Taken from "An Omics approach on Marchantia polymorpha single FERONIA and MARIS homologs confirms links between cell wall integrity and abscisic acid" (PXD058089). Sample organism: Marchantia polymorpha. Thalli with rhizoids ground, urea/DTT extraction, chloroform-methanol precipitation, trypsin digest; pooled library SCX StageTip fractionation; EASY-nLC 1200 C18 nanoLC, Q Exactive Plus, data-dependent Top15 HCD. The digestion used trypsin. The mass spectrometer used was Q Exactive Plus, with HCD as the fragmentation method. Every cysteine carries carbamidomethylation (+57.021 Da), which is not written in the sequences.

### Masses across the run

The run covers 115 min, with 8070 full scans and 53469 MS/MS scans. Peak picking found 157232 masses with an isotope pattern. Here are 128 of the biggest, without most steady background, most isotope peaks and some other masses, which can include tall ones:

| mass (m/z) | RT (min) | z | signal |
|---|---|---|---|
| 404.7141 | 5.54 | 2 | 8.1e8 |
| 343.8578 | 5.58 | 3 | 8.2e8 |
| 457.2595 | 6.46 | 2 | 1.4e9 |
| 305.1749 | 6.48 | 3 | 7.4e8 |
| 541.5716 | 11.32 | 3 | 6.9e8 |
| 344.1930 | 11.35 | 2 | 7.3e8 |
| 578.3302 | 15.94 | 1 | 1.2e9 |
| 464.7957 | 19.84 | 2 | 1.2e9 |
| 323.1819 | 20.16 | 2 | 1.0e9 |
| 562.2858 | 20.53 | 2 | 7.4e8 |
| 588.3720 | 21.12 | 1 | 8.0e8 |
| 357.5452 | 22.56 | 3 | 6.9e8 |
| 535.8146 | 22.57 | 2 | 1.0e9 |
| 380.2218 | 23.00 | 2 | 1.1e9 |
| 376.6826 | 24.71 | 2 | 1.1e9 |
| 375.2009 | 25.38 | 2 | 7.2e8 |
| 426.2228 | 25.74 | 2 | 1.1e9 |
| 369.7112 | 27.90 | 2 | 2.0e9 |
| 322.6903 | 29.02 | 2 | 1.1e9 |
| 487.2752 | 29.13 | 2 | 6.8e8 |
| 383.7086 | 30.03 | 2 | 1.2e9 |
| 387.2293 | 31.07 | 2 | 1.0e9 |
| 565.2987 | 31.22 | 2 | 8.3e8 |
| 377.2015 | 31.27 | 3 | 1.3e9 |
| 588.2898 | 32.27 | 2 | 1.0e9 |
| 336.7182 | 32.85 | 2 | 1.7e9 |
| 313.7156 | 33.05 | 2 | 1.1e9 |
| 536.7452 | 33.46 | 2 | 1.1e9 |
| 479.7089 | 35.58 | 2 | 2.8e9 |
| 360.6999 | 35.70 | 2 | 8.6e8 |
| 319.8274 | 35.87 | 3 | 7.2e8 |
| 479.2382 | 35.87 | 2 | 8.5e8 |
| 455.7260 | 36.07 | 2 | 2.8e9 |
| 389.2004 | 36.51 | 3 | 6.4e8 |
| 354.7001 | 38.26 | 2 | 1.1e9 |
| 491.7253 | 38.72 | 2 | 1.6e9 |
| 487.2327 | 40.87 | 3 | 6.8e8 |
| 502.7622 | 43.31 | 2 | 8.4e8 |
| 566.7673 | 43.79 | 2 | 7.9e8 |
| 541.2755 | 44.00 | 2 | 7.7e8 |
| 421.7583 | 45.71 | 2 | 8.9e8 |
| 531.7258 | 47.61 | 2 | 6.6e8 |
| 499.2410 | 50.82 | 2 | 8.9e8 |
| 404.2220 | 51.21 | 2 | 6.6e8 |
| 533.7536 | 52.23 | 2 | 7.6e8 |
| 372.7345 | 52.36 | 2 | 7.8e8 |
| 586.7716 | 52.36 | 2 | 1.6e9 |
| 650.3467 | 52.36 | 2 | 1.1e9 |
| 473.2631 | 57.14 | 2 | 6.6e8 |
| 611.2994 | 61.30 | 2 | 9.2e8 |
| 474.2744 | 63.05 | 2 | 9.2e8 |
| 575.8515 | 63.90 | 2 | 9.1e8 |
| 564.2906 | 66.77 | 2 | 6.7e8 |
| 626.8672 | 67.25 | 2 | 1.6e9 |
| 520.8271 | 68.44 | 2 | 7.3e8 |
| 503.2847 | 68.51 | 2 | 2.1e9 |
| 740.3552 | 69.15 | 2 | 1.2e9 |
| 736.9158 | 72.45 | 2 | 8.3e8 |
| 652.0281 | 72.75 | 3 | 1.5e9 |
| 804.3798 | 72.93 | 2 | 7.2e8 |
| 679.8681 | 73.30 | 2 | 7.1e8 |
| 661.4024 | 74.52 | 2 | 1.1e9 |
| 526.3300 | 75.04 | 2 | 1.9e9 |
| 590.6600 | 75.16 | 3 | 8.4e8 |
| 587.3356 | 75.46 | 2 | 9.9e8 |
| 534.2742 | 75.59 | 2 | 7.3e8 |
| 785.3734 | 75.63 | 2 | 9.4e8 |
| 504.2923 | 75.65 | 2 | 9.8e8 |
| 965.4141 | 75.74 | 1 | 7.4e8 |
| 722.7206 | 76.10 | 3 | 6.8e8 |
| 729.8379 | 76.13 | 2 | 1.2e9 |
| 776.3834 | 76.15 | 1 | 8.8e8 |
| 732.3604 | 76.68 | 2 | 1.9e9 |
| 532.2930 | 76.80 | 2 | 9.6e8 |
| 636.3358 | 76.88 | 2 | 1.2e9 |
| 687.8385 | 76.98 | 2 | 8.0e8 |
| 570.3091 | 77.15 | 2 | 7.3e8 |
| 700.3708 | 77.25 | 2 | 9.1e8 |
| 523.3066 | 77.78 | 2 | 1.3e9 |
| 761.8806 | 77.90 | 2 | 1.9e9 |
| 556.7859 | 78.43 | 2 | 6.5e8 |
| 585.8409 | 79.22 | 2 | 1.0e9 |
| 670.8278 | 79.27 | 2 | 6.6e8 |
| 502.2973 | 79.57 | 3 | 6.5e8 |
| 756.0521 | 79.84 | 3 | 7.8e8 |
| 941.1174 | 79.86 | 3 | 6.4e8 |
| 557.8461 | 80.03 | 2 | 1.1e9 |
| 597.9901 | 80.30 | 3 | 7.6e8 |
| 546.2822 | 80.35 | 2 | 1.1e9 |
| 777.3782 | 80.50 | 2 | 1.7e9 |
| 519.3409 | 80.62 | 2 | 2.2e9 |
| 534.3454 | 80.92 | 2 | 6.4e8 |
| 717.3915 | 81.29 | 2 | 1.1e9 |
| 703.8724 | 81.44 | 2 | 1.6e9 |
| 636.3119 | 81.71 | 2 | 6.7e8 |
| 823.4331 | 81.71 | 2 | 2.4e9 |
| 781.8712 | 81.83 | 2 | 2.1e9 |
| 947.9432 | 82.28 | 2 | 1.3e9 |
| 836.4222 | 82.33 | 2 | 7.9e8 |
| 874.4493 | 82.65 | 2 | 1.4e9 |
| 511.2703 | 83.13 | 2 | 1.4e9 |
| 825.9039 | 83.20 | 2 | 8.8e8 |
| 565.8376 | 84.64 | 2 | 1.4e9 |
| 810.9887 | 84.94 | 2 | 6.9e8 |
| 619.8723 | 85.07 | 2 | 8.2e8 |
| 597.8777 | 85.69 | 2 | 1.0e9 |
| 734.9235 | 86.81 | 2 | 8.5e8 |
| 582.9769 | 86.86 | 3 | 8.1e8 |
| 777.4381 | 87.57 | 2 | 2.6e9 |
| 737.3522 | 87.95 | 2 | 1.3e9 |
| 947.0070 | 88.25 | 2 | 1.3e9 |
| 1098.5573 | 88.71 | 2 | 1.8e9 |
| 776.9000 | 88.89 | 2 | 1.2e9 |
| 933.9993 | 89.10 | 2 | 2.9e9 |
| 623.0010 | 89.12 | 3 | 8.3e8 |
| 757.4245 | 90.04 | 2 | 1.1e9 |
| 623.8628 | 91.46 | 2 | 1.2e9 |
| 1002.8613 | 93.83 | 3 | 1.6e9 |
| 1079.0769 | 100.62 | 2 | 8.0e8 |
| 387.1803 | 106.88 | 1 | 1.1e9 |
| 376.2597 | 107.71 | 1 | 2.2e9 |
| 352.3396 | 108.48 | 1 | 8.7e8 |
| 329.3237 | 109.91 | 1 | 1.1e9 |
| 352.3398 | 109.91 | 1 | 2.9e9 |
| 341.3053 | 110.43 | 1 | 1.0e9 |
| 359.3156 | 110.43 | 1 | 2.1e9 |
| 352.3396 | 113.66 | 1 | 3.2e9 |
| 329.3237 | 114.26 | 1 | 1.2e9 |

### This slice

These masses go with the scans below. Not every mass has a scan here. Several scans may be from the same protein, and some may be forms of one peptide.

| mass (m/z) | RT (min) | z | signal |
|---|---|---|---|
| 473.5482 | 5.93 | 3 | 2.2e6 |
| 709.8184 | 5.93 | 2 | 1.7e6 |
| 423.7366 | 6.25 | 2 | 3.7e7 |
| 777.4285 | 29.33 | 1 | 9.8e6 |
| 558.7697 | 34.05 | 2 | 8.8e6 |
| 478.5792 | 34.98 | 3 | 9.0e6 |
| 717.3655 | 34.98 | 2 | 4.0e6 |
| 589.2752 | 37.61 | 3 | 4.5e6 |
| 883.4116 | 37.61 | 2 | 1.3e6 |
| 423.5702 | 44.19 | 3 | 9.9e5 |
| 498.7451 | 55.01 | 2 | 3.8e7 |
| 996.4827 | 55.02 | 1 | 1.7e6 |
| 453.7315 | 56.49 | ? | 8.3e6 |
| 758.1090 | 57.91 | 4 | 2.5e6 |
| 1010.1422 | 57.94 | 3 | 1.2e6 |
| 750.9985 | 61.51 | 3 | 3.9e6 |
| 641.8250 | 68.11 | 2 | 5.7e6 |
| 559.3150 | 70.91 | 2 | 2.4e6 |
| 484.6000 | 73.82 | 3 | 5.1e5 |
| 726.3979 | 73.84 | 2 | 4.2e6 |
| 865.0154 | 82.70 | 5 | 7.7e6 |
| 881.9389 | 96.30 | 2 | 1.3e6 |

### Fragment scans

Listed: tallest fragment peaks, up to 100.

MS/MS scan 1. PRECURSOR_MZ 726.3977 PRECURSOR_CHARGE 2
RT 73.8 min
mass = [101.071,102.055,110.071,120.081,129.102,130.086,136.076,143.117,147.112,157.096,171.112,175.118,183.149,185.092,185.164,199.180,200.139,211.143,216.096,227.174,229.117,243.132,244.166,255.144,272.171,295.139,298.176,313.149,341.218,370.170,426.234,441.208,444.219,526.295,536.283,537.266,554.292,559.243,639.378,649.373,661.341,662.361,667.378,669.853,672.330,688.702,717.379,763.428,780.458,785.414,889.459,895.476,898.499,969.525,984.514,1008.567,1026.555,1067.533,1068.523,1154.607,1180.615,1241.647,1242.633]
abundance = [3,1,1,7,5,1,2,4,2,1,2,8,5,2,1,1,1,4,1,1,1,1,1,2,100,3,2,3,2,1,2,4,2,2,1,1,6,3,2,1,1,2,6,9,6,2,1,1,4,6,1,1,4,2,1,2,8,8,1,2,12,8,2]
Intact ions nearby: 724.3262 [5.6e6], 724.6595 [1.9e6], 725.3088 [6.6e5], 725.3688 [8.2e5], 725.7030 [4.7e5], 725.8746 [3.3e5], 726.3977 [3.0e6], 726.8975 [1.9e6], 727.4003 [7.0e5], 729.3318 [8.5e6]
Top candidate: IPSQGALLLDGDPR [high, 99%]
Peak identities: 101.071 -> Imm-Q, 157.096 -> internal-PS-CO, 175.118 -> y1, 183.149 -> a2, 185.092 -> internal-PS, 199.180 -> internal-LL-CO, 211.143 -> b2, 216.096 -> internal-SQ, 227.174 -> internal-LL, 229.117 -> internal-LD, 255.144 -> y2-NH3, 272.171 -> y2, 295.139 -> internal-PSQ-H2O, 298.176 -> b3, 313.149 -> internal-PSQ, 370.170 -> y3-NH3, 426.234 -> b4, 441.208 -> internal-PSQGA, 444.219 -> y4, 526.295 -> a6, 536.283 -> b6-H2O, 537.266 -> b6-NH3, 554.292 -> b6, 559.243 -> y5, 639.378 -> a7, 661.341 -> y13-NH3++, 667.378 -> b7, 669.853 -> y13++, 672.330 -> y6, 763.428 -> b8-NH3, 780.458 -> b8, 785.414 -> y7, 898.499 -> y8, 969.525 -> y9, 1008.567 -> b10, 1026.555 -> y10, 1154.607 -> y11, 1180.615 -> b12, 1241.647 -> y12

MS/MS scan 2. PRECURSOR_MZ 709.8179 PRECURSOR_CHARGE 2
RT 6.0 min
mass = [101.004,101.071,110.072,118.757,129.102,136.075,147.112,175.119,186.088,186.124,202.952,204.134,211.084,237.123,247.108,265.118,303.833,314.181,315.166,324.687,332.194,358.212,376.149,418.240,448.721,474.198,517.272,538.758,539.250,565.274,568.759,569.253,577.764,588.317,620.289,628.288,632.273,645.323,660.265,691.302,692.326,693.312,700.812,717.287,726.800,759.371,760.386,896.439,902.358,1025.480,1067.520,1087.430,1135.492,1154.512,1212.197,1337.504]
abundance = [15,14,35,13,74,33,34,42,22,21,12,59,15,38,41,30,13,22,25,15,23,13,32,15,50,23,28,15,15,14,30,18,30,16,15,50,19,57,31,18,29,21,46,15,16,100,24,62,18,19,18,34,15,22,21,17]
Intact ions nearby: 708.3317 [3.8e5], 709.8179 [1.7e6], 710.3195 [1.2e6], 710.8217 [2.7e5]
Top candidate: YTEEHGNAGQQGK [high, 99%]
Peak identities: 101.071 -> Imm-Q, 110.072 -> Imm-H, 129.102 -> y1-H2O, 136.075 -> Imm-Y, 147.112 -> y1, 186.088 -> internal-NA, 186.124 -> y2-H2O, 204.134 -> y2, 237.123 -> a2, 247.108 -> b2-H2O, 265.118 -> b2, 314.181 -> y3-H2O, 315.166 -> y3-NH3, 332.194 -> y3, 376.149 -> b3-H2O, 448.721 -> y9++, 517.272 -> y5, 568.759 -> y11-H2O++, 569.253 -> y11-NH3++, 577.764 -> y11++, 588.317 -> y6, 628.288 -> y12++, 660.265 -> b5, 700.812 -> p-H2O++, 717.287 -> b6, 759.371 -> y8, 896.439 -> y9, 902.358 -> b8, 1025.480 -> y10, 1087.430 -> b10, 1154.512 -> y11

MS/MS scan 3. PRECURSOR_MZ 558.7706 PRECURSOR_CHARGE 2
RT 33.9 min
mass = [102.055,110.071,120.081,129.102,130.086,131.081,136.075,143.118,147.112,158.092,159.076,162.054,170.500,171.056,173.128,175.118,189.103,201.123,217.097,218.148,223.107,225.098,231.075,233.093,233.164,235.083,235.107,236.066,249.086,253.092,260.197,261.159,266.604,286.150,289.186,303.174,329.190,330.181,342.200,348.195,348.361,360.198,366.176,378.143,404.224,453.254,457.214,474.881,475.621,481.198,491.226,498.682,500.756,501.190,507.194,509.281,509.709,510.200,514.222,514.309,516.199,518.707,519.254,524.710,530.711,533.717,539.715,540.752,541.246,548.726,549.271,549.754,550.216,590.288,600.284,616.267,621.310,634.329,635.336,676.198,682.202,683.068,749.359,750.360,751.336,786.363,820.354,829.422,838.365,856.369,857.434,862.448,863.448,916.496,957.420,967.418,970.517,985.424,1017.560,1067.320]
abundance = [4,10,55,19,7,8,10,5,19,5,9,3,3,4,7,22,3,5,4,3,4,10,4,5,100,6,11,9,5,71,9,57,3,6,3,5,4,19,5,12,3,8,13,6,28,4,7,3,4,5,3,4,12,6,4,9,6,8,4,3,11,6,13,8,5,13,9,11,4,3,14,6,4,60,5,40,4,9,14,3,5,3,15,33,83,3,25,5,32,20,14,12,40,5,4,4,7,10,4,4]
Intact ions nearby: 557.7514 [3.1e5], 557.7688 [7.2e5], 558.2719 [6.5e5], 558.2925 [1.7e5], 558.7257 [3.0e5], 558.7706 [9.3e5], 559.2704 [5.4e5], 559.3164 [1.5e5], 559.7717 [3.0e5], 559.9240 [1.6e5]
Top candidate: DHLDMTVQR picked at isotope +2 [high, 98%]
Peak identities: 110.071 -> Imm-H, 158.092 -> y1-NH3, 175.118 -> y1, 225.098 -> a2, 235.083 -> b2-H2O, 253.092 -> b2, 286.150 -> y2-NH3, 303.174 -> y2, 366.176 -> b3, 481.198 -> b4, 634.329 -> y5, 635.336 -> y5 iso1, 749.359 -> y6, 750.360 -> y6 iso1, 862.448 -> y7, 863.448 -> y7 iso1

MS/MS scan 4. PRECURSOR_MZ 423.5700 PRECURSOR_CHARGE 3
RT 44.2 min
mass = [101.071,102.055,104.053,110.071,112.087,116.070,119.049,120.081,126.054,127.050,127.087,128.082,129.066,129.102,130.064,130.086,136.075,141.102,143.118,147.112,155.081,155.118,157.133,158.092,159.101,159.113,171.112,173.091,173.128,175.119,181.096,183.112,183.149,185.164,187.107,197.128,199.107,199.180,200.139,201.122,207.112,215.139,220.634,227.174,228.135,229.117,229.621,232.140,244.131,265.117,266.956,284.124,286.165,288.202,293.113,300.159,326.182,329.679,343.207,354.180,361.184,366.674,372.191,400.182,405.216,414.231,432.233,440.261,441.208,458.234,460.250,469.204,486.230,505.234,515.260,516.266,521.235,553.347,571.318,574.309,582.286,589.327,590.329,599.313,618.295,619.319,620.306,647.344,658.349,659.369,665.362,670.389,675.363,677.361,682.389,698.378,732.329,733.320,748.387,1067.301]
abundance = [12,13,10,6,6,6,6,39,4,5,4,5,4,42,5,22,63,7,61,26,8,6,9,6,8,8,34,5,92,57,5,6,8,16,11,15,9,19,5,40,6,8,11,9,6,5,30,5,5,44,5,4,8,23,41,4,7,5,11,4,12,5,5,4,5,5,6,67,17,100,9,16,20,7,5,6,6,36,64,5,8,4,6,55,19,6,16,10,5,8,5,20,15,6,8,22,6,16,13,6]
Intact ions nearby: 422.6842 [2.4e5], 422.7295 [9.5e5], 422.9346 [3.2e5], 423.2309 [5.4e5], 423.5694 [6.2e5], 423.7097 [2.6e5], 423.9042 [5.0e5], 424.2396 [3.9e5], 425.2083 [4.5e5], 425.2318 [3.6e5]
Top candidate: KAGDNIVLPGER [high, 99%]
Peak identities: 102.055 -> Imm-E, 112.087 -> Imm-R-NH3, 120.081 -> b3-H2O++, 158.092 -> y1-NH3, 175.119 -> y1, 181.096 -> y3++, 183.112 -> b2-NH3, 200.139 -> b2, 229.621 -> y4++, 284.124 -> internal-PGE, 286.165 -> y5++, 300.159 -> b6++, 354.180 -> b4-H2O, 361.184 -> y3, 372.191 -> b4, 400.182 -> internal-GDNI, 440.261 -> y8-H2O++, 441.208 -> y4-NH3, 458.234 -> y4, 469.204 -> b5-NH3, 486.230 -> b5, 571.318 -> y5, 582.286 -> b6-NH3, 599.313 -> b6, 670.389 -> y6, 698.378 -> b7

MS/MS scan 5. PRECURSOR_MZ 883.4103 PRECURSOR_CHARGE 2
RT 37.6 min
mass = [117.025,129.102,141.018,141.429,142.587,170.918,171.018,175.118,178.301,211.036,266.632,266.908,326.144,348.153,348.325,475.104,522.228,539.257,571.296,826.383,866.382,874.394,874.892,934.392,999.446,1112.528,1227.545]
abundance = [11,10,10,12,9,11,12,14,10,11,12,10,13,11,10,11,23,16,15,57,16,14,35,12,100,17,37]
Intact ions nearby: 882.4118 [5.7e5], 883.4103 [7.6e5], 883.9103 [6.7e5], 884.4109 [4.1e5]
Top candidate: NPGGNVDLPESDHATSR [fairly high, 90%]
Peak identities: 175.118 -> y1, 326.144 -> b4, 522.228 -> b6-NH3, 539.257 -> b6, 571.296 -> y5, 826.383 -> y16++, 874.394 -> p-H2O++, 874.892 -> p-NH3++, 999.446 -> y9, 1112.528 -> y10, 1227.545 -> y11

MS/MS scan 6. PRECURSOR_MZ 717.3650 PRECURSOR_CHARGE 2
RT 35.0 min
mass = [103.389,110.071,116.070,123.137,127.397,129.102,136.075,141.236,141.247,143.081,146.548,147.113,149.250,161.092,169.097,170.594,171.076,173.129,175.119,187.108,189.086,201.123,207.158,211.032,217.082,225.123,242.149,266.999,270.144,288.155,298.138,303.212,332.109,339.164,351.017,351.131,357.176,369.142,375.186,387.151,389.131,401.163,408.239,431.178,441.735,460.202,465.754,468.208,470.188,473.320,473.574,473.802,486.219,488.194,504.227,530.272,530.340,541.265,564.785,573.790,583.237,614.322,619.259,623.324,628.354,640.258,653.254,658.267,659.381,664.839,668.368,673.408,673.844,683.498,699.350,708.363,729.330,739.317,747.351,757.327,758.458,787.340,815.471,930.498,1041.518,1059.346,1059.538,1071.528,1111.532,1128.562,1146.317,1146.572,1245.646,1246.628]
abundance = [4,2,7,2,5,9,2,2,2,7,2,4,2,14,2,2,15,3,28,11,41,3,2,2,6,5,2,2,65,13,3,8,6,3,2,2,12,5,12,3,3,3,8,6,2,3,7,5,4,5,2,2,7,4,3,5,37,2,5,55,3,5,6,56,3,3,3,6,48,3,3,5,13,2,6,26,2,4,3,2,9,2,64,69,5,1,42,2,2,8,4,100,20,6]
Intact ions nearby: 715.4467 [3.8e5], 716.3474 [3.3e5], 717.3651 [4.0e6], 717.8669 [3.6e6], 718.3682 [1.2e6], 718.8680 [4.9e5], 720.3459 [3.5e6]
Top candidate: STVSEDGVEGGLKR [high, 99%]
Peak identities: 161.092 -> a2, 169.097 -> internal-VS-H2O, 171.076 -> b2-H2O, 173.129 -> internal-TV-CO, 175.119 -> y1, 187.108 -> internal-VS, 189.086 -> b2, 201.123 -> internal-TV, 217.082 -> internal-SE, 270.144 -> b3-H2O, 288.155 -> b3, 303.212 -> y2, 332.109 -> internal-SED, 357.176 -> b4-H2O, 375.186 -> b4, 389.131 -> internal-SEDG, 401.163 -> internal-EDGV, 408.239 -> y8++, 431.178 -> internal-VSED, 465.754 -> y9++, 473.320 -> y4, 486.219 -> b5-H2O, 504.227 -> b5, 530.272 -> y10++, 530.340 -> y5, 564.785 -> y11-H2O++, 573.790 -> y11++, 614.322 -> y12-H2O++, 619.259 -> b6, 623.324 -> y12++, 658.267 -> b7-H2O, 659.381 -> y6, 664.839 -> y13-H2O++, 673.844 -> y13++, 708.363 -> p-H2O++, 757.327 -> b8-H2O, 758.458 -> y7, 815.471 -> y8, 930.498 -> y9, 1059.538 -> y10, 1128.562 -> y11-H2O, 1146.572 -> y11, 1245.646 -> y12

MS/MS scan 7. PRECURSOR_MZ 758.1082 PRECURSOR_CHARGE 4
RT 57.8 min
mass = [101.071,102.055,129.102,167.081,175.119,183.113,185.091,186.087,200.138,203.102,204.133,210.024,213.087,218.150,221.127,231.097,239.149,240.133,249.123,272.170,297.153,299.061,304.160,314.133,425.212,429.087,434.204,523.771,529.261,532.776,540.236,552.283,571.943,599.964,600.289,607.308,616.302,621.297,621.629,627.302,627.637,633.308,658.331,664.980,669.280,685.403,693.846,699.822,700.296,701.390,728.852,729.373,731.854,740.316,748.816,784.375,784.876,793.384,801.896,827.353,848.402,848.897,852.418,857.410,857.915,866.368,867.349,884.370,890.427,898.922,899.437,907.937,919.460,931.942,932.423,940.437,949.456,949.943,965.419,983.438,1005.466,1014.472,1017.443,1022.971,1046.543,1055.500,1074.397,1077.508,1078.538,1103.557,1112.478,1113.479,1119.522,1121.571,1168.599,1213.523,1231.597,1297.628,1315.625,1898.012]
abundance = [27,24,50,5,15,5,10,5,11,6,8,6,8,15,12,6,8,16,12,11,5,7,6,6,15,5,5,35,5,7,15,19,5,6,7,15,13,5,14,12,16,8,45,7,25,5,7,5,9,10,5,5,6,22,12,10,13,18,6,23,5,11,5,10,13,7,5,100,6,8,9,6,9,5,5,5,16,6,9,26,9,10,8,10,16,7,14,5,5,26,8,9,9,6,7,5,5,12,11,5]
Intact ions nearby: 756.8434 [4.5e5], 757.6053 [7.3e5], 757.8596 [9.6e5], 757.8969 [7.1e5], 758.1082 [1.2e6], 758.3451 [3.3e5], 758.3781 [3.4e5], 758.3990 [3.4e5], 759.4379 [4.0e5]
Top candidate: QKLELSKDQVDDGEQTTEVGSAEDSYR picked at isotope +2 [fairly high, 90%]
Peak identities: 101.071 -> a1, 102.055 -> Imm-E, 175.119 -> y1, 239.149 -> b2-H2O, 240.133 -> b2-NH3, 425.212 -> y3, 529.261 -> b14+++, 540.236 -> y4, 571.943 -> b15+++, 669.280 -> y5, 740.316 -> y6, 784.375 -> b14-H2O++, 784.876 -> b14-NH3++, 793.384 -> b14++, 827.353 -> y7, 848.402 -> b15-H2O++, 848.897 -> b15-NH3++, 857.410 -> b15++, 857.915 -> b15++ iso1, 866.368 -> y8-H2O, 867.349 -> y8-NH3, 884.370 -> y8, 898.922 -> b16-H2O++, 907.937 -> b16++, 949.456 -> b17-H2O++, 949.943 -> b17-NH3++, 965.419 -> y9-H2O, 983.438 -> y9, 1014.472 -> b18-NH3++, 1022.971 -> b18++, 1112.478 -> y10, 1113.479 -> y10 iso1, 1213.523 -> y11

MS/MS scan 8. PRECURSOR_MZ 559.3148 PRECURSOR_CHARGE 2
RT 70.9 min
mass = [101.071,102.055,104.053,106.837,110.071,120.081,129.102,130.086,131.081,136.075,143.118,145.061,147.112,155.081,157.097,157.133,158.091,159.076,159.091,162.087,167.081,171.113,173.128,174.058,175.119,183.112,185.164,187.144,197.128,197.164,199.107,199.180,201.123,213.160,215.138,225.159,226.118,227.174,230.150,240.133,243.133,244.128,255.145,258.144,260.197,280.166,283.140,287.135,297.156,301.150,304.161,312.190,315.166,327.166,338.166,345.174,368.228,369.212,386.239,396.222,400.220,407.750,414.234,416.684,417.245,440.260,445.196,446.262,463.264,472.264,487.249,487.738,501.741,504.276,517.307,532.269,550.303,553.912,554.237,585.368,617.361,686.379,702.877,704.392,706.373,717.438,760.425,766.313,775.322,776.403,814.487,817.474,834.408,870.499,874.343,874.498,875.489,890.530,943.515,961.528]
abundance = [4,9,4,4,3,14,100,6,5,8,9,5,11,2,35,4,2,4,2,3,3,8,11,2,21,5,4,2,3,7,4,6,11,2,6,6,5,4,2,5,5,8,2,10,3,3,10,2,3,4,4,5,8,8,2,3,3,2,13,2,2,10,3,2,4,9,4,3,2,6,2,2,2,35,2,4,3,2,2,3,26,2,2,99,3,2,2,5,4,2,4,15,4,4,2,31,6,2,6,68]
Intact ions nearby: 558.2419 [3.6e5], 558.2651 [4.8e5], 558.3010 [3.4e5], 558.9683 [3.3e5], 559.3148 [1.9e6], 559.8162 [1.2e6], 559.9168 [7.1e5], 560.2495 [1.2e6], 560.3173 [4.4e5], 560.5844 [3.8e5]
Top candidate: GVSGLSISLER [high, 99%]
Peak identities: 102.055 -> Imm-E, 129.102 -> a2, 143.118 -> internal-GL-CO, 145.061 -> internal-SG, 157.097 -> b2, 158.091 -> y1-NH3, 171.113 -> internal-GL, 173.128 -> internal-LS-CO, 175.119 -> y1, 183.112 -> internal-LS-H2O, 201.123 -> internal-LS, 215.138 -> internal-LE-CO, 226.118 -> b3-H2O, 240.133 -> internal-SGL-H2O, 243.133 -> internal-LE, 244.128 -> b3, 258.144 -> internal-SGL, 283.140 -> b4-H2O, 287.135 -> y2-NH3, 301.150 -> b4, 304.161 -> y2, 345.174 -> internal-SGLS, 386.239 -> a5, 396.222 -> b5-H2O, 400.220 -> y3-NH3, 414.234 -> b5, 417.245 -> y3, 472.264 -> y9-H2O++, 487.249 -> y4-NH3, 504.276 -> y4, 550.303 -> p-H2O++, 617.361 -> y5, 686.379 -> y6-H2O, 704.392 -> y6, 817.474 -> y7, 874.498 -> y8, 943.515 -> b10, 961.528 -> y9

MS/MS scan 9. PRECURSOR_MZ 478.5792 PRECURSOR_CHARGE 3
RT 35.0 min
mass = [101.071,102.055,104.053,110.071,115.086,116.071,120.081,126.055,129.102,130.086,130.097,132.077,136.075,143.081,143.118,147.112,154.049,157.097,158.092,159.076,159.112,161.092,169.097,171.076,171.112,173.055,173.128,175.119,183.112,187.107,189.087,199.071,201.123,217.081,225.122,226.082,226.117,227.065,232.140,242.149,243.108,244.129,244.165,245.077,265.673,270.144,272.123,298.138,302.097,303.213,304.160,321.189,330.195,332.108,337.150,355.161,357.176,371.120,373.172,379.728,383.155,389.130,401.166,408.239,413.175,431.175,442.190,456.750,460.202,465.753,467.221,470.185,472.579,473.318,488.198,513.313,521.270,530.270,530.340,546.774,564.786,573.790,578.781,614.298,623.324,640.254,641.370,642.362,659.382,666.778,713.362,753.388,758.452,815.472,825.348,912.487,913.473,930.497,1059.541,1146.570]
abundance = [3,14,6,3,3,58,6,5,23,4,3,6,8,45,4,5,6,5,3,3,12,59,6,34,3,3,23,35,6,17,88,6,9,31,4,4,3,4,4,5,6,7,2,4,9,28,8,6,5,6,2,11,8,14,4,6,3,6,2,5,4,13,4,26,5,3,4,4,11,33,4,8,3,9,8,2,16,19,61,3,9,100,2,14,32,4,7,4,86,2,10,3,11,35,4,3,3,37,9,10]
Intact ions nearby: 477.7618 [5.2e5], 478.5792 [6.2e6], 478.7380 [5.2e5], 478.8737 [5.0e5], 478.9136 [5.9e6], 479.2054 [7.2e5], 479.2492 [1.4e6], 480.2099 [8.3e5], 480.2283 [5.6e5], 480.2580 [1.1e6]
Same neutral mass as scan 6, at another charge and at about the same time. Recurring here: that scan's y8++, y9, y9++, y10, y10++, y11, y11++ and y12++.
Top candidate: STVSEDGVEGGLKR [high, 99%]
Peak identities: 102.055 -> Imm-E, 129.102 -> internal-GV-CO, 143.118 -> internal-GL-CO, 157.097 -> internal-GV, 158.092 -> y1-NH3, 159.112 -> internal-VS-CO, 161.092 -> a2, 169.097 -> internal-VS-H2O, 171.076 -> b2-H2O, 171.112 -> internal-GL, 173.055 -> internal-DG, 173.128 -> internal-TV-CO, 175.119 -> y1, 183.112 -> internal-TV-H2O, 187.107 -> internal-VS, 189.087 -> b2, 199.071 -> internal-SE-H2O, 201.123 -> internal-TV, 217.081 -> internal-SE, 227.065 -> internal-ED-H2O, 245.077 -> internal-ED, 265.673 -> y5++, 270.144 -> b3-H2O, 272.123 -> internal-DGV, 302.097 -> internal-EDG, 303.213 -> y2, 321.189 -> y6-H2O++, 330.195 -> y6++, 332.108 -> internal-SED, 357.176 -> b4-H2O, 379.728 -> y7++, 389.130 -> internal-SEDG, 401.166 -> internal-EDGV, 408.239 -> y8++, 431.175 -> internal-VSED, 456.750 -> y9-H2O++, 465.753 -> y9++, 472.579 -> p-H2O+++, 473.318 -> y4, 513.313 -> y5-NH3, 521.270 -> y10-H2O++, 530.270 -> y10++, 530.340 -> y5, 564.786 -> y11-H2O++, 573.790 -> y11++, 623.324 -> y12++, 641.370 -> y6-H2O, 659.382 -> y6, 758.452 -> y7, 815.472 -> y8, 912.487 -> y9-H2O, 913.473 -> y9-NH3, 930.497 -> y9, 1059.541 -> y10, 1146.570 -> y11

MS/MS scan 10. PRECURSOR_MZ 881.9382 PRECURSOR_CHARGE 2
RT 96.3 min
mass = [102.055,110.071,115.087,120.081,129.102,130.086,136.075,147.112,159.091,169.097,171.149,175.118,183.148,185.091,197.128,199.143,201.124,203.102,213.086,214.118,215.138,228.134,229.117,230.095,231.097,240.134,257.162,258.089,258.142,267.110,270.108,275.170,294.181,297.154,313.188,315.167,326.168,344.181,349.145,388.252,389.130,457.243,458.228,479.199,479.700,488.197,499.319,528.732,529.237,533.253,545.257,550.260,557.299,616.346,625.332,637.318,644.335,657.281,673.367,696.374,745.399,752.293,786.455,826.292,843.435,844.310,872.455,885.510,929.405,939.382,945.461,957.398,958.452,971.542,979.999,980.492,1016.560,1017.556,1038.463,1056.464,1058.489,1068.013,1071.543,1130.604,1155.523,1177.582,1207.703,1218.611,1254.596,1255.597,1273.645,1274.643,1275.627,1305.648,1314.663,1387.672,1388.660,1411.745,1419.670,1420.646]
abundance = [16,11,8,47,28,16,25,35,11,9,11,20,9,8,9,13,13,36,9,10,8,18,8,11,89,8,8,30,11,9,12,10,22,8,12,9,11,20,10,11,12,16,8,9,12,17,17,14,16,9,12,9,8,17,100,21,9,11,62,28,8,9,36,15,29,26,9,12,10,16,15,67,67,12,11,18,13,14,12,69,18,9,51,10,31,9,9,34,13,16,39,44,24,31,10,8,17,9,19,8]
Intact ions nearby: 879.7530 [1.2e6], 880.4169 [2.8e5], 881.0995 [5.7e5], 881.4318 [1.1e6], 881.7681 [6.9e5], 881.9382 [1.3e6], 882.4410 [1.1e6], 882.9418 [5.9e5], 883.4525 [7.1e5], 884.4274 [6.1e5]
Top candidate: TELNSFLDFAPAYFK [high, 99%]
Peak identities: 102.055 -> Imm-E, 120.081 -> Imm-F, 129.102 -> y1-H2O, 130.086 -> y1-NH3, 136.075 -> Imm-Y, 147.112 -> y1, 203.102 -> a2, 213.086 -> b2-H2O, 231.097 -> b2, 240.134 -> internal-APA, 294.181 -> y2, 297.154 -> internal-LNS-H2O, 315.167 -> internal-LNS, 326.168 -> b3-H2O, 344.181 -> b3, 457.243 -> y3, 458.228 -> b4, 545.257 -> b5, 625.332 -> y5, 696.374 -> y6, 843.435 -> y7, 958.452 -> y8, 1071.543 -> y9, 1218.611 -> y10, 1305.648 -> y11, 1419.670 -> y12

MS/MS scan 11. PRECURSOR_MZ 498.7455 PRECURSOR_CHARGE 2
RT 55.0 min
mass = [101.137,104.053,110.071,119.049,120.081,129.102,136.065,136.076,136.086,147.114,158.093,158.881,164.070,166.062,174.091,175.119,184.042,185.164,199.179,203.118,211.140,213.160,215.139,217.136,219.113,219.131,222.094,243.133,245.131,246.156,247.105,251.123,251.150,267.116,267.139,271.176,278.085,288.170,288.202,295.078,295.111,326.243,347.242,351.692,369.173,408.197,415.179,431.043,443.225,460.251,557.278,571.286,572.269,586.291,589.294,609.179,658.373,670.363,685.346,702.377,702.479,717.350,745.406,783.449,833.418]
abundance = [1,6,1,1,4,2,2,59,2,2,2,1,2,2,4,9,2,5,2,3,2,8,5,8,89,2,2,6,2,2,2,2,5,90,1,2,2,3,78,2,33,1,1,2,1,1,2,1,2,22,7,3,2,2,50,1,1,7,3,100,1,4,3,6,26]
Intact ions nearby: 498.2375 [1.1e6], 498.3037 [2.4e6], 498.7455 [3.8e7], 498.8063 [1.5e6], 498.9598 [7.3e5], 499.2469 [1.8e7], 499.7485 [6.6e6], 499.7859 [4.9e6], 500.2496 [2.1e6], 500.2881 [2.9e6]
Top candidate: YMIEGDLR [high, 99%]
Peak identities: 104.053 -> Imm-M, 136.076 -> Imm-Y, 158.093 -> y1-NH3, 175.119 -> y1, 215.139 -> internal-IE-CO, 217.136 -> internal-MI-CO, 243.133 -> internal-IE, 245.131 -> internal-MI, 267.116 -> a2, 271.176 -> y2-NH3, 288.202 -> y2, 295.111 -> b2, 351.692 -> y6++, 408.197 -> b3, 415.179 -> internal-IEGD, 443.225 -> y4-NH3, 460.251 -> y4, 571.286 -> y5-H2O, 572.269 -> y5-NH3, 589.294 -> y5, 685.346 -> y6-NH3, 702.377 -> y6, 833.418 -> y7

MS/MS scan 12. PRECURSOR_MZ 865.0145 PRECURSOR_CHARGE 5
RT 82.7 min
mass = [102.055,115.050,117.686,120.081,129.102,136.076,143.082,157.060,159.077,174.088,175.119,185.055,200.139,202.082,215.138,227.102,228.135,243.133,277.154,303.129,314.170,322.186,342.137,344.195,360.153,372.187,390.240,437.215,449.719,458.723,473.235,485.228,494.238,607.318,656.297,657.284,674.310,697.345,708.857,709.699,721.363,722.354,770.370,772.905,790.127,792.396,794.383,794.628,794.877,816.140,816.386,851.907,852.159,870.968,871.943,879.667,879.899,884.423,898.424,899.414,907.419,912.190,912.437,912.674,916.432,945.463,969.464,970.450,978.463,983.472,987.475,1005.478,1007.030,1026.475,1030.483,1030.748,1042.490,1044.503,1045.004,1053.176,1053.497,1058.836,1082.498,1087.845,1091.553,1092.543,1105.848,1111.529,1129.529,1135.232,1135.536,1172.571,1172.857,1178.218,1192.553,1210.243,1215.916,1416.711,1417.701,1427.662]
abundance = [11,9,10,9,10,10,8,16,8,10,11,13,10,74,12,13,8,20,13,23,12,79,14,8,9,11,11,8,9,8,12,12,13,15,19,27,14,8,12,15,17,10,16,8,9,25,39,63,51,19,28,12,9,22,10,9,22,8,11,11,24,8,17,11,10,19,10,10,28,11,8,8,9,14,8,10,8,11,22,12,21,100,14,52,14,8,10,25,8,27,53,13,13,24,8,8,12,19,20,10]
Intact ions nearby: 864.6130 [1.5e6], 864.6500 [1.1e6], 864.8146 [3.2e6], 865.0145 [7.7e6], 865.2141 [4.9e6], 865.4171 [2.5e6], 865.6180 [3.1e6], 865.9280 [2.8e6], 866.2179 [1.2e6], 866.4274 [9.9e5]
Top candidate: SNTGSNILEAASPEDAYNDKDDRDPVKPEVLADANGLDFR picked at isotope +2 [fairly high, 95%]
Peak identities: 102.055 -> Imm-E, 120.081 -> Imm-F, 136.076 -> Imm-Y, 143.082 -> internal-AA, 159.077 -> internal-TG, 174.088 -> a2, 175.119 -> y1, 185.055 -> b2-NH3, 200.139 -> internal-NI-CO, 202.082 -> b2, 215.138 -> internal-LE-CO, 227.102 -> internal-PE, 228.135 -> internal-NI, 243.133 -> internal-LE, 303.129 -> b3, 314.170 -> internal-LEA, 322.186 -> y2, 342.137 -> b4-H2O, 360.153 -> b4, 372.187 -> internal-GSNI, 437.215 -> y3, 607.318 -> y5, 656.297 -> b7-H2O, 657.284 -> b7-NH3, 674.310 -> b7, 708.857 -> y13++, 709.699 -> y19+++, 721.363 -> y6, 770.370 -> b8-NH3, 772.905 -> y14++, 792.396 -> y7, 870.968 -> y16++, 898.424 -> b9-H2O, 899.414 -> b9-NH3, 907.419 -> y8, 916.432 -> b9, 969.464 -> b10-H2O, 970.450 -> b10-NH3, 978.463 -> y9, 983.472 -> y26+++, 987.475 -> b10, 1026.475 -> y27+++, 1058.836 -> y28+++, 1087.845 -> y29+++, 1091.553 -> y10, 1111.529 -> y30+++, 1178.218 -> y32+++, 1215.916 -> y33+++, 1416.711 -> y13

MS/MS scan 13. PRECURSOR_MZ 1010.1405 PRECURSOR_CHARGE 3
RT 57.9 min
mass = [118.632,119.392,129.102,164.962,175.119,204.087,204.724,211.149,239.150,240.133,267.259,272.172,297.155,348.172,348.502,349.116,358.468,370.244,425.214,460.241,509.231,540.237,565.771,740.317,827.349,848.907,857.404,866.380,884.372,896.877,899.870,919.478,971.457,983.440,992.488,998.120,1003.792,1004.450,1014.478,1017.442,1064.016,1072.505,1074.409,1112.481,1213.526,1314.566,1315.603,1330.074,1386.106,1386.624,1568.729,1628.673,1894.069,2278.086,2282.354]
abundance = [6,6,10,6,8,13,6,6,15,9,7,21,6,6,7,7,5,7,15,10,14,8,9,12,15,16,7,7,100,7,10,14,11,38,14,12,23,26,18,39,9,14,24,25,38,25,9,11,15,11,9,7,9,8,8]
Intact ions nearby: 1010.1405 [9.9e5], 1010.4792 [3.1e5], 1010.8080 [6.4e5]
Top candidate: QKLELSKDQVDDGEQTTEVGSAEDSYR picked at isotope +1 [high, 99%]
Peak identities: 175.119 -> y1, 239.150 -> b2-H2O, 240.133 -> b2-NH3, 370.244 -> b3, 425.214 -> y3, 540.237 -> y4, 740.317 -> y6, 827.349 -> y7, 848.907 -> b15-NH3++, 857.404 -> b15++, 884.372 -> y8, 983.440 -> y9, 1003.792 -> p-H2O+++, 1014.478 -> b18-NH3++, 1064.016 -> b19-NH3++, 1072.505 -> b19++, 1112.481 -> y10, 1213.526 -> y11, 1314.566 -> y12, 1386.106 -> y25++, 1568.729 -> b14-NH3, 1628.673 -> y15

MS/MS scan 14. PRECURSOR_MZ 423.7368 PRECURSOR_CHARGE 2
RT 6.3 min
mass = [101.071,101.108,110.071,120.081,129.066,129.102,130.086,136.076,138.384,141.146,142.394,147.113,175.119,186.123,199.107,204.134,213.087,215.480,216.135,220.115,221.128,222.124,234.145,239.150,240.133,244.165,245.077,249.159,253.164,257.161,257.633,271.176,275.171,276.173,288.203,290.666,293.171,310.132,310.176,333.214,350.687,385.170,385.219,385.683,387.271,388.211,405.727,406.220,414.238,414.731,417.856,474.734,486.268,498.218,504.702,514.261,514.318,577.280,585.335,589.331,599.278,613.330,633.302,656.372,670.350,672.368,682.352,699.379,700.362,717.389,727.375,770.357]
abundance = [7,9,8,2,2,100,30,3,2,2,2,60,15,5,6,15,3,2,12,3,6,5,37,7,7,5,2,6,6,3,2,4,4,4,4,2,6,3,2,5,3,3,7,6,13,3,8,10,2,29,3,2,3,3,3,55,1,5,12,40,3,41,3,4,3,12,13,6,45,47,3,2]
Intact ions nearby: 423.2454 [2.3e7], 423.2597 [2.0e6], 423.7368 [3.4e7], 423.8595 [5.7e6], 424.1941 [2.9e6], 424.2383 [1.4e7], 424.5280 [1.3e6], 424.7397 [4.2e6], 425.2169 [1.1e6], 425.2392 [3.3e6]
Top candidate: LRDEVSK [medium, 75%]
Peak identities: 101.108 -> Imm-K, 129.102 -> y1-H2O, 130.086 -> y1-NH3, 147.113 -> y1, 216.135 -> y2-H2O, 234.145 -> y2, 245.077 -> internal-DE, 253.164 -> b2-NH3, 257.633 -> b4++, 333.214 -> y3, 350.687 -> b6++, 385.219 -> b3, 414.731 -> p-H2O++, 486.268 -> a4, 514.261 -> b4, 577.280 -> y5, 585.335 -> a5, 613.330 -> b5, 672.368 -> a6, 682.352 -> b6-H2O, 700.362 -> b6

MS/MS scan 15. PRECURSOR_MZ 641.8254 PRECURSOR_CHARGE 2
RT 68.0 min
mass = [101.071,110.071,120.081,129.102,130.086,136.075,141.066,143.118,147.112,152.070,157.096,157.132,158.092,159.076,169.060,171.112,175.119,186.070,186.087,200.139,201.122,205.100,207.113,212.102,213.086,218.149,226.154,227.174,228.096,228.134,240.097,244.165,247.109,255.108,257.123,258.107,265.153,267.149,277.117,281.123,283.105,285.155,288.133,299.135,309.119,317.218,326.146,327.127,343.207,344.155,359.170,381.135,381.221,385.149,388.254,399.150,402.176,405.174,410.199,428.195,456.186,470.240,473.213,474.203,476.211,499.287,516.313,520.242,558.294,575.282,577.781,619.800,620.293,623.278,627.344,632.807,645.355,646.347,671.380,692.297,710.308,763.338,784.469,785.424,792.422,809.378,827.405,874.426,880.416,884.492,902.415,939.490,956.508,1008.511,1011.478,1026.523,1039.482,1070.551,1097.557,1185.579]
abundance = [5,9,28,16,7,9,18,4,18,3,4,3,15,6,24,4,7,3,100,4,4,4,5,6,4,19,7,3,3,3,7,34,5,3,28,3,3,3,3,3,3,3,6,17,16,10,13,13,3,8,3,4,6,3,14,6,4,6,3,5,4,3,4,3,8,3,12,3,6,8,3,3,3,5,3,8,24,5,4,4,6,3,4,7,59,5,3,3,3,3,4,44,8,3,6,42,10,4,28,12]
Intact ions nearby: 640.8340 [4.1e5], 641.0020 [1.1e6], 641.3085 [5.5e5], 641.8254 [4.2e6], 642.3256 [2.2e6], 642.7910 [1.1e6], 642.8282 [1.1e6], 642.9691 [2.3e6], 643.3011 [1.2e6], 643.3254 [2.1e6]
Top candidate: ANASFFEQAVAK [high, 99%]
Peak identities: 101.071 -> Imm-Q, 120.081 -> Imm-F, 129.102 -> y1-H2O, 130.086 -> y1-NH3, 141.066 -> internal-AS-H2O, 143.118 -> internal-AV-CO, 147.112 -> y1, 158.092 -> a2, 159.076 -> internal-AS, 169.060 -> b2-NH3, 171.112 -> internal-AV, 186.087 -> b2, 200.139 -> y2-H2O, 201.122 -> y2-NH3, 218.149 -> y2, 240.097 -> b3-NH3, 257.123 -> b3, 258.107 -> internal-EQ, 277.117 -> internal-FE, 317.218 -> y3, 326.146 -> b4-H2O, 327.127 -> b4-NH3, 344.155 -> b4, 388.254 -> y4, 405.174 -> internal-FEQ, 473.213 -> b5-H2O, 476.211 -> internal-FEQA, 499.287 -> y5-NH3, 516.313 -> y5, 627.344 -> y6-H2O, 645.355 -> y6, 792.422 -> y7, 939.490 -> y8, 1008.511 -> y9-H2O, 1026.523 -> y9, 1097.557 -> y10

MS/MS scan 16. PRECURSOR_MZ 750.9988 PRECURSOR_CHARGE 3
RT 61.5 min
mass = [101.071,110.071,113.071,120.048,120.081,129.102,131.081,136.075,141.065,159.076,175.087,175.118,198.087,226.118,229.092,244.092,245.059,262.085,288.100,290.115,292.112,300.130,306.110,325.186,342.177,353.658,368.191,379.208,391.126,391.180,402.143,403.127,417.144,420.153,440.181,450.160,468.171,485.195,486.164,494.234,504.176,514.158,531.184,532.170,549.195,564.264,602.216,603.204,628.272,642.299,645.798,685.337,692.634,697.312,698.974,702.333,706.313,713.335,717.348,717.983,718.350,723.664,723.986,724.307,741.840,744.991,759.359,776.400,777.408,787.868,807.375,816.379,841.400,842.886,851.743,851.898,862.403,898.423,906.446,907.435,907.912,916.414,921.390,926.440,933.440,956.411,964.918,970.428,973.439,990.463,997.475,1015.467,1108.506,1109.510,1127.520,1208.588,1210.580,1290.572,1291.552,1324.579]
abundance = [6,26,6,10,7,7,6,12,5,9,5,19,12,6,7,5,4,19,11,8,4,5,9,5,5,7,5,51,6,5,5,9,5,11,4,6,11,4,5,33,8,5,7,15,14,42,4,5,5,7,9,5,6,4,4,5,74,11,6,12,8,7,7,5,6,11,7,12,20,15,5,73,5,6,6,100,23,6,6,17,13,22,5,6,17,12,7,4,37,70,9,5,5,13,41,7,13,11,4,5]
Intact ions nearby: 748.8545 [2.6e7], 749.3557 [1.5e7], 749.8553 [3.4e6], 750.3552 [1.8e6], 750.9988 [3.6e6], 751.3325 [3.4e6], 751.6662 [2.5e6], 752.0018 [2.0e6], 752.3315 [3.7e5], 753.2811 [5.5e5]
Top candidate: GTM(ox)NEAGGNLYHGAGVPDDGFR [high, 99%]
Peak identities: 110.071 -> Imm-H, 120.081 -> Imm-F, 131.081 -> a2, 136.075 -> Imm-Y, 141.065 -> b2-H2O, 159.076 -> b2, 175.118 -> y1, 229.092 -> internal-GGN, 244.092 -> internal-NE, 262.085 -> internal-M(ox)N, 288.100 -> b3-H2O, 300.130 -> internal-AGGN, 306.110 -> b3, 325.186 -> internal-AGVP, 342.177 -> internal-GGNL, 353.658 -> y6++, 379.208 -> y3, 391.126 -> internal-M(ox)NE, 402.143 -> b4-H2O, 403.127 -> b4-NH3, 420.153 -> b4, 485.195 -> b5-CH4SO, 494.234 -> y4, 531.184 -> b5-H2O, 532.170 -> b5-NH3, 549.195 -> b5, 564.264 -> y11++, 602.216 -> b6-H2O, 603.204 -> b6-NH3, 645.798 -> y12++, 702.333 -> y13++, 706.313 -> y6, 744.991 -> p-H2O+++, 759.359 -> y14++, 787.868 -> y15++, 807.375 -> y16-H2O++, 816.379 -> y16++, 842.886 -> y17-H2O++, 851.898 -> y17++, 862.403 -> y8, 907.912 -> y18-NH3++, 916.414 -> y18++, 933.440 -> y9, 964.918 -> y19-NH3++, 973.439 -> y19++, 990.463 -> y10, 1109.510 -> y11-H2O, 1127.520 -> y11, 1290.572 -> y12

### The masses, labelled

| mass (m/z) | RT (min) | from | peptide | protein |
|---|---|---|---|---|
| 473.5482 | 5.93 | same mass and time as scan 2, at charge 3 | YTEEHGNAGQQGK | 1-phosphatidylinositol-3-phosphate 5-kinase (A0A176VZV8) |
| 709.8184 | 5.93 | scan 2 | YTEEHGNAGQQGK | 1-phosphatidylinositol-3-phosphate 5-kinase (A0A176VZV8) |
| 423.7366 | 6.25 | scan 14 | LRDEVSK (uncertain) | 30S ribosomal protein S13, chloroplastic (A0AAF6ARH4), if the peptide is right |
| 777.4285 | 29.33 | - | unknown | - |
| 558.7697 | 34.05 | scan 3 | DHLDMTVQR picked at isotope +2 | 1-phosphatidylinositol-3-phosphate 5-kinase (A0A176VZV8) |
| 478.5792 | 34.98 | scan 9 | STVSEDGVEGGLKR | 1-phosphatidylinositol-3-phosphate 5-kinase (A0A176VZV8) |
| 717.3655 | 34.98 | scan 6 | STVSEDGVEGGLKR | 1-phosphatidylinositol-3-phosphate 5-kinase (A0A176VZV8) |
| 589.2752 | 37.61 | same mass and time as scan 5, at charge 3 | NPGGNVDLPESDHATSR | 1-phosphatidylinositol-3-phosphate 5-kinase (A0A176VZV8) |
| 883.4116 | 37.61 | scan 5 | NPGGNVDLPESDHATSR | 1-phosphatidylinositol-3-phosphate 5-kinase (A0A176VZV8) |
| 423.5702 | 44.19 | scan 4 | KAGDNIVLPGER | 1-phosphatidylinositol-3-phosphate 5-kinase (A0A176VZV8) |
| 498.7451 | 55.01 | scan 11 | YMIEGDLR | 30S ribosomal protein S13, chloroplastic (A0AAF6ARH4) |
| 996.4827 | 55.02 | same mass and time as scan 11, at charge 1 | YMIEGDLR | 30S ribosomal protein S13, chloroplastic (A0AAF6ARH4) |
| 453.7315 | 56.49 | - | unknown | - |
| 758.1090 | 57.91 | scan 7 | QKLELSKDQVDDGEQTTEVGSAEDSYR picked at isotope +2 | 1-phosphatidylinositol-3-phosphate 5-kinase (A0A176VZV8) |
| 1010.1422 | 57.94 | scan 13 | QKLELSKDQVDDGEQTTEVGSAEDSYR picked at isotope +1 | 1-phosphatidylinositol-3-phosphate 5-kinase (A0A176VZV8) |
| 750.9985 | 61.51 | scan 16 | GTM(ox)NEAGGNLYHGAGVPDDGFR | 1-phosphatidylinositol-3-phosphate 5-kinase (A0A176VZV8) |
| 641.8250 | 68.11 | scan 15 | ANASFFEQAVAK | 1-phosphatidylinositol-3-phosphate 5-kinase (A0A176VZV8) |
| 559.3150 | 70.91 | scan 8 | GVSGLSISLER | 1-phosphatidylinositol-3-phosphate 5-kinase (A0A176VZV8) |
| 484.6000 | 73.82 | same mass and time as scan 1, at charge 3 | IPSQGALLLDGDPR | 1-phosphatidylinositol-3-phosphate 5-kinase (A0A176VZV8) |
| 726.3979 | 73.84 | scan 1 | IPSQGALLLDGDPR | 1-phosphatidylinositol-3-phosphate 5-kinase (A0A176VZV8) |
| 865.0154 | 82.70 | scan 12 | SNTGSNILEAASPEDAYNDKDDRDPVKPEVLADANGLDFR picked at isotope +2 | 1-phosphatidylinositol-3-phosphate 5-kinase (A0A176VZV8) |
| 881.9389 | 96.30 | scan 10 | TELNSFLDFAPAYFK | 1-phosphatidylinositol-3-phosphate 5-kinase (A0A176VZV8) |

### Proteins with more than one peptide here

- Scans 1, 2, 3, 4, 5, 6, 7, 8, 9, 10, 12, 13, 15 and 16: 12 peptides of 1-phosphatidylinositol-3-phosphate 5-kinase (AXG93_4324s1170, A0A176VZV8). These scans cover residues 238-251, 485-493, 566-578, 784-794, 816-832, 838-859, 963-974, 1246-1285, 1394-1420, 1506-1519, 1600-1611 and 1706-1720 of its 1945 residues.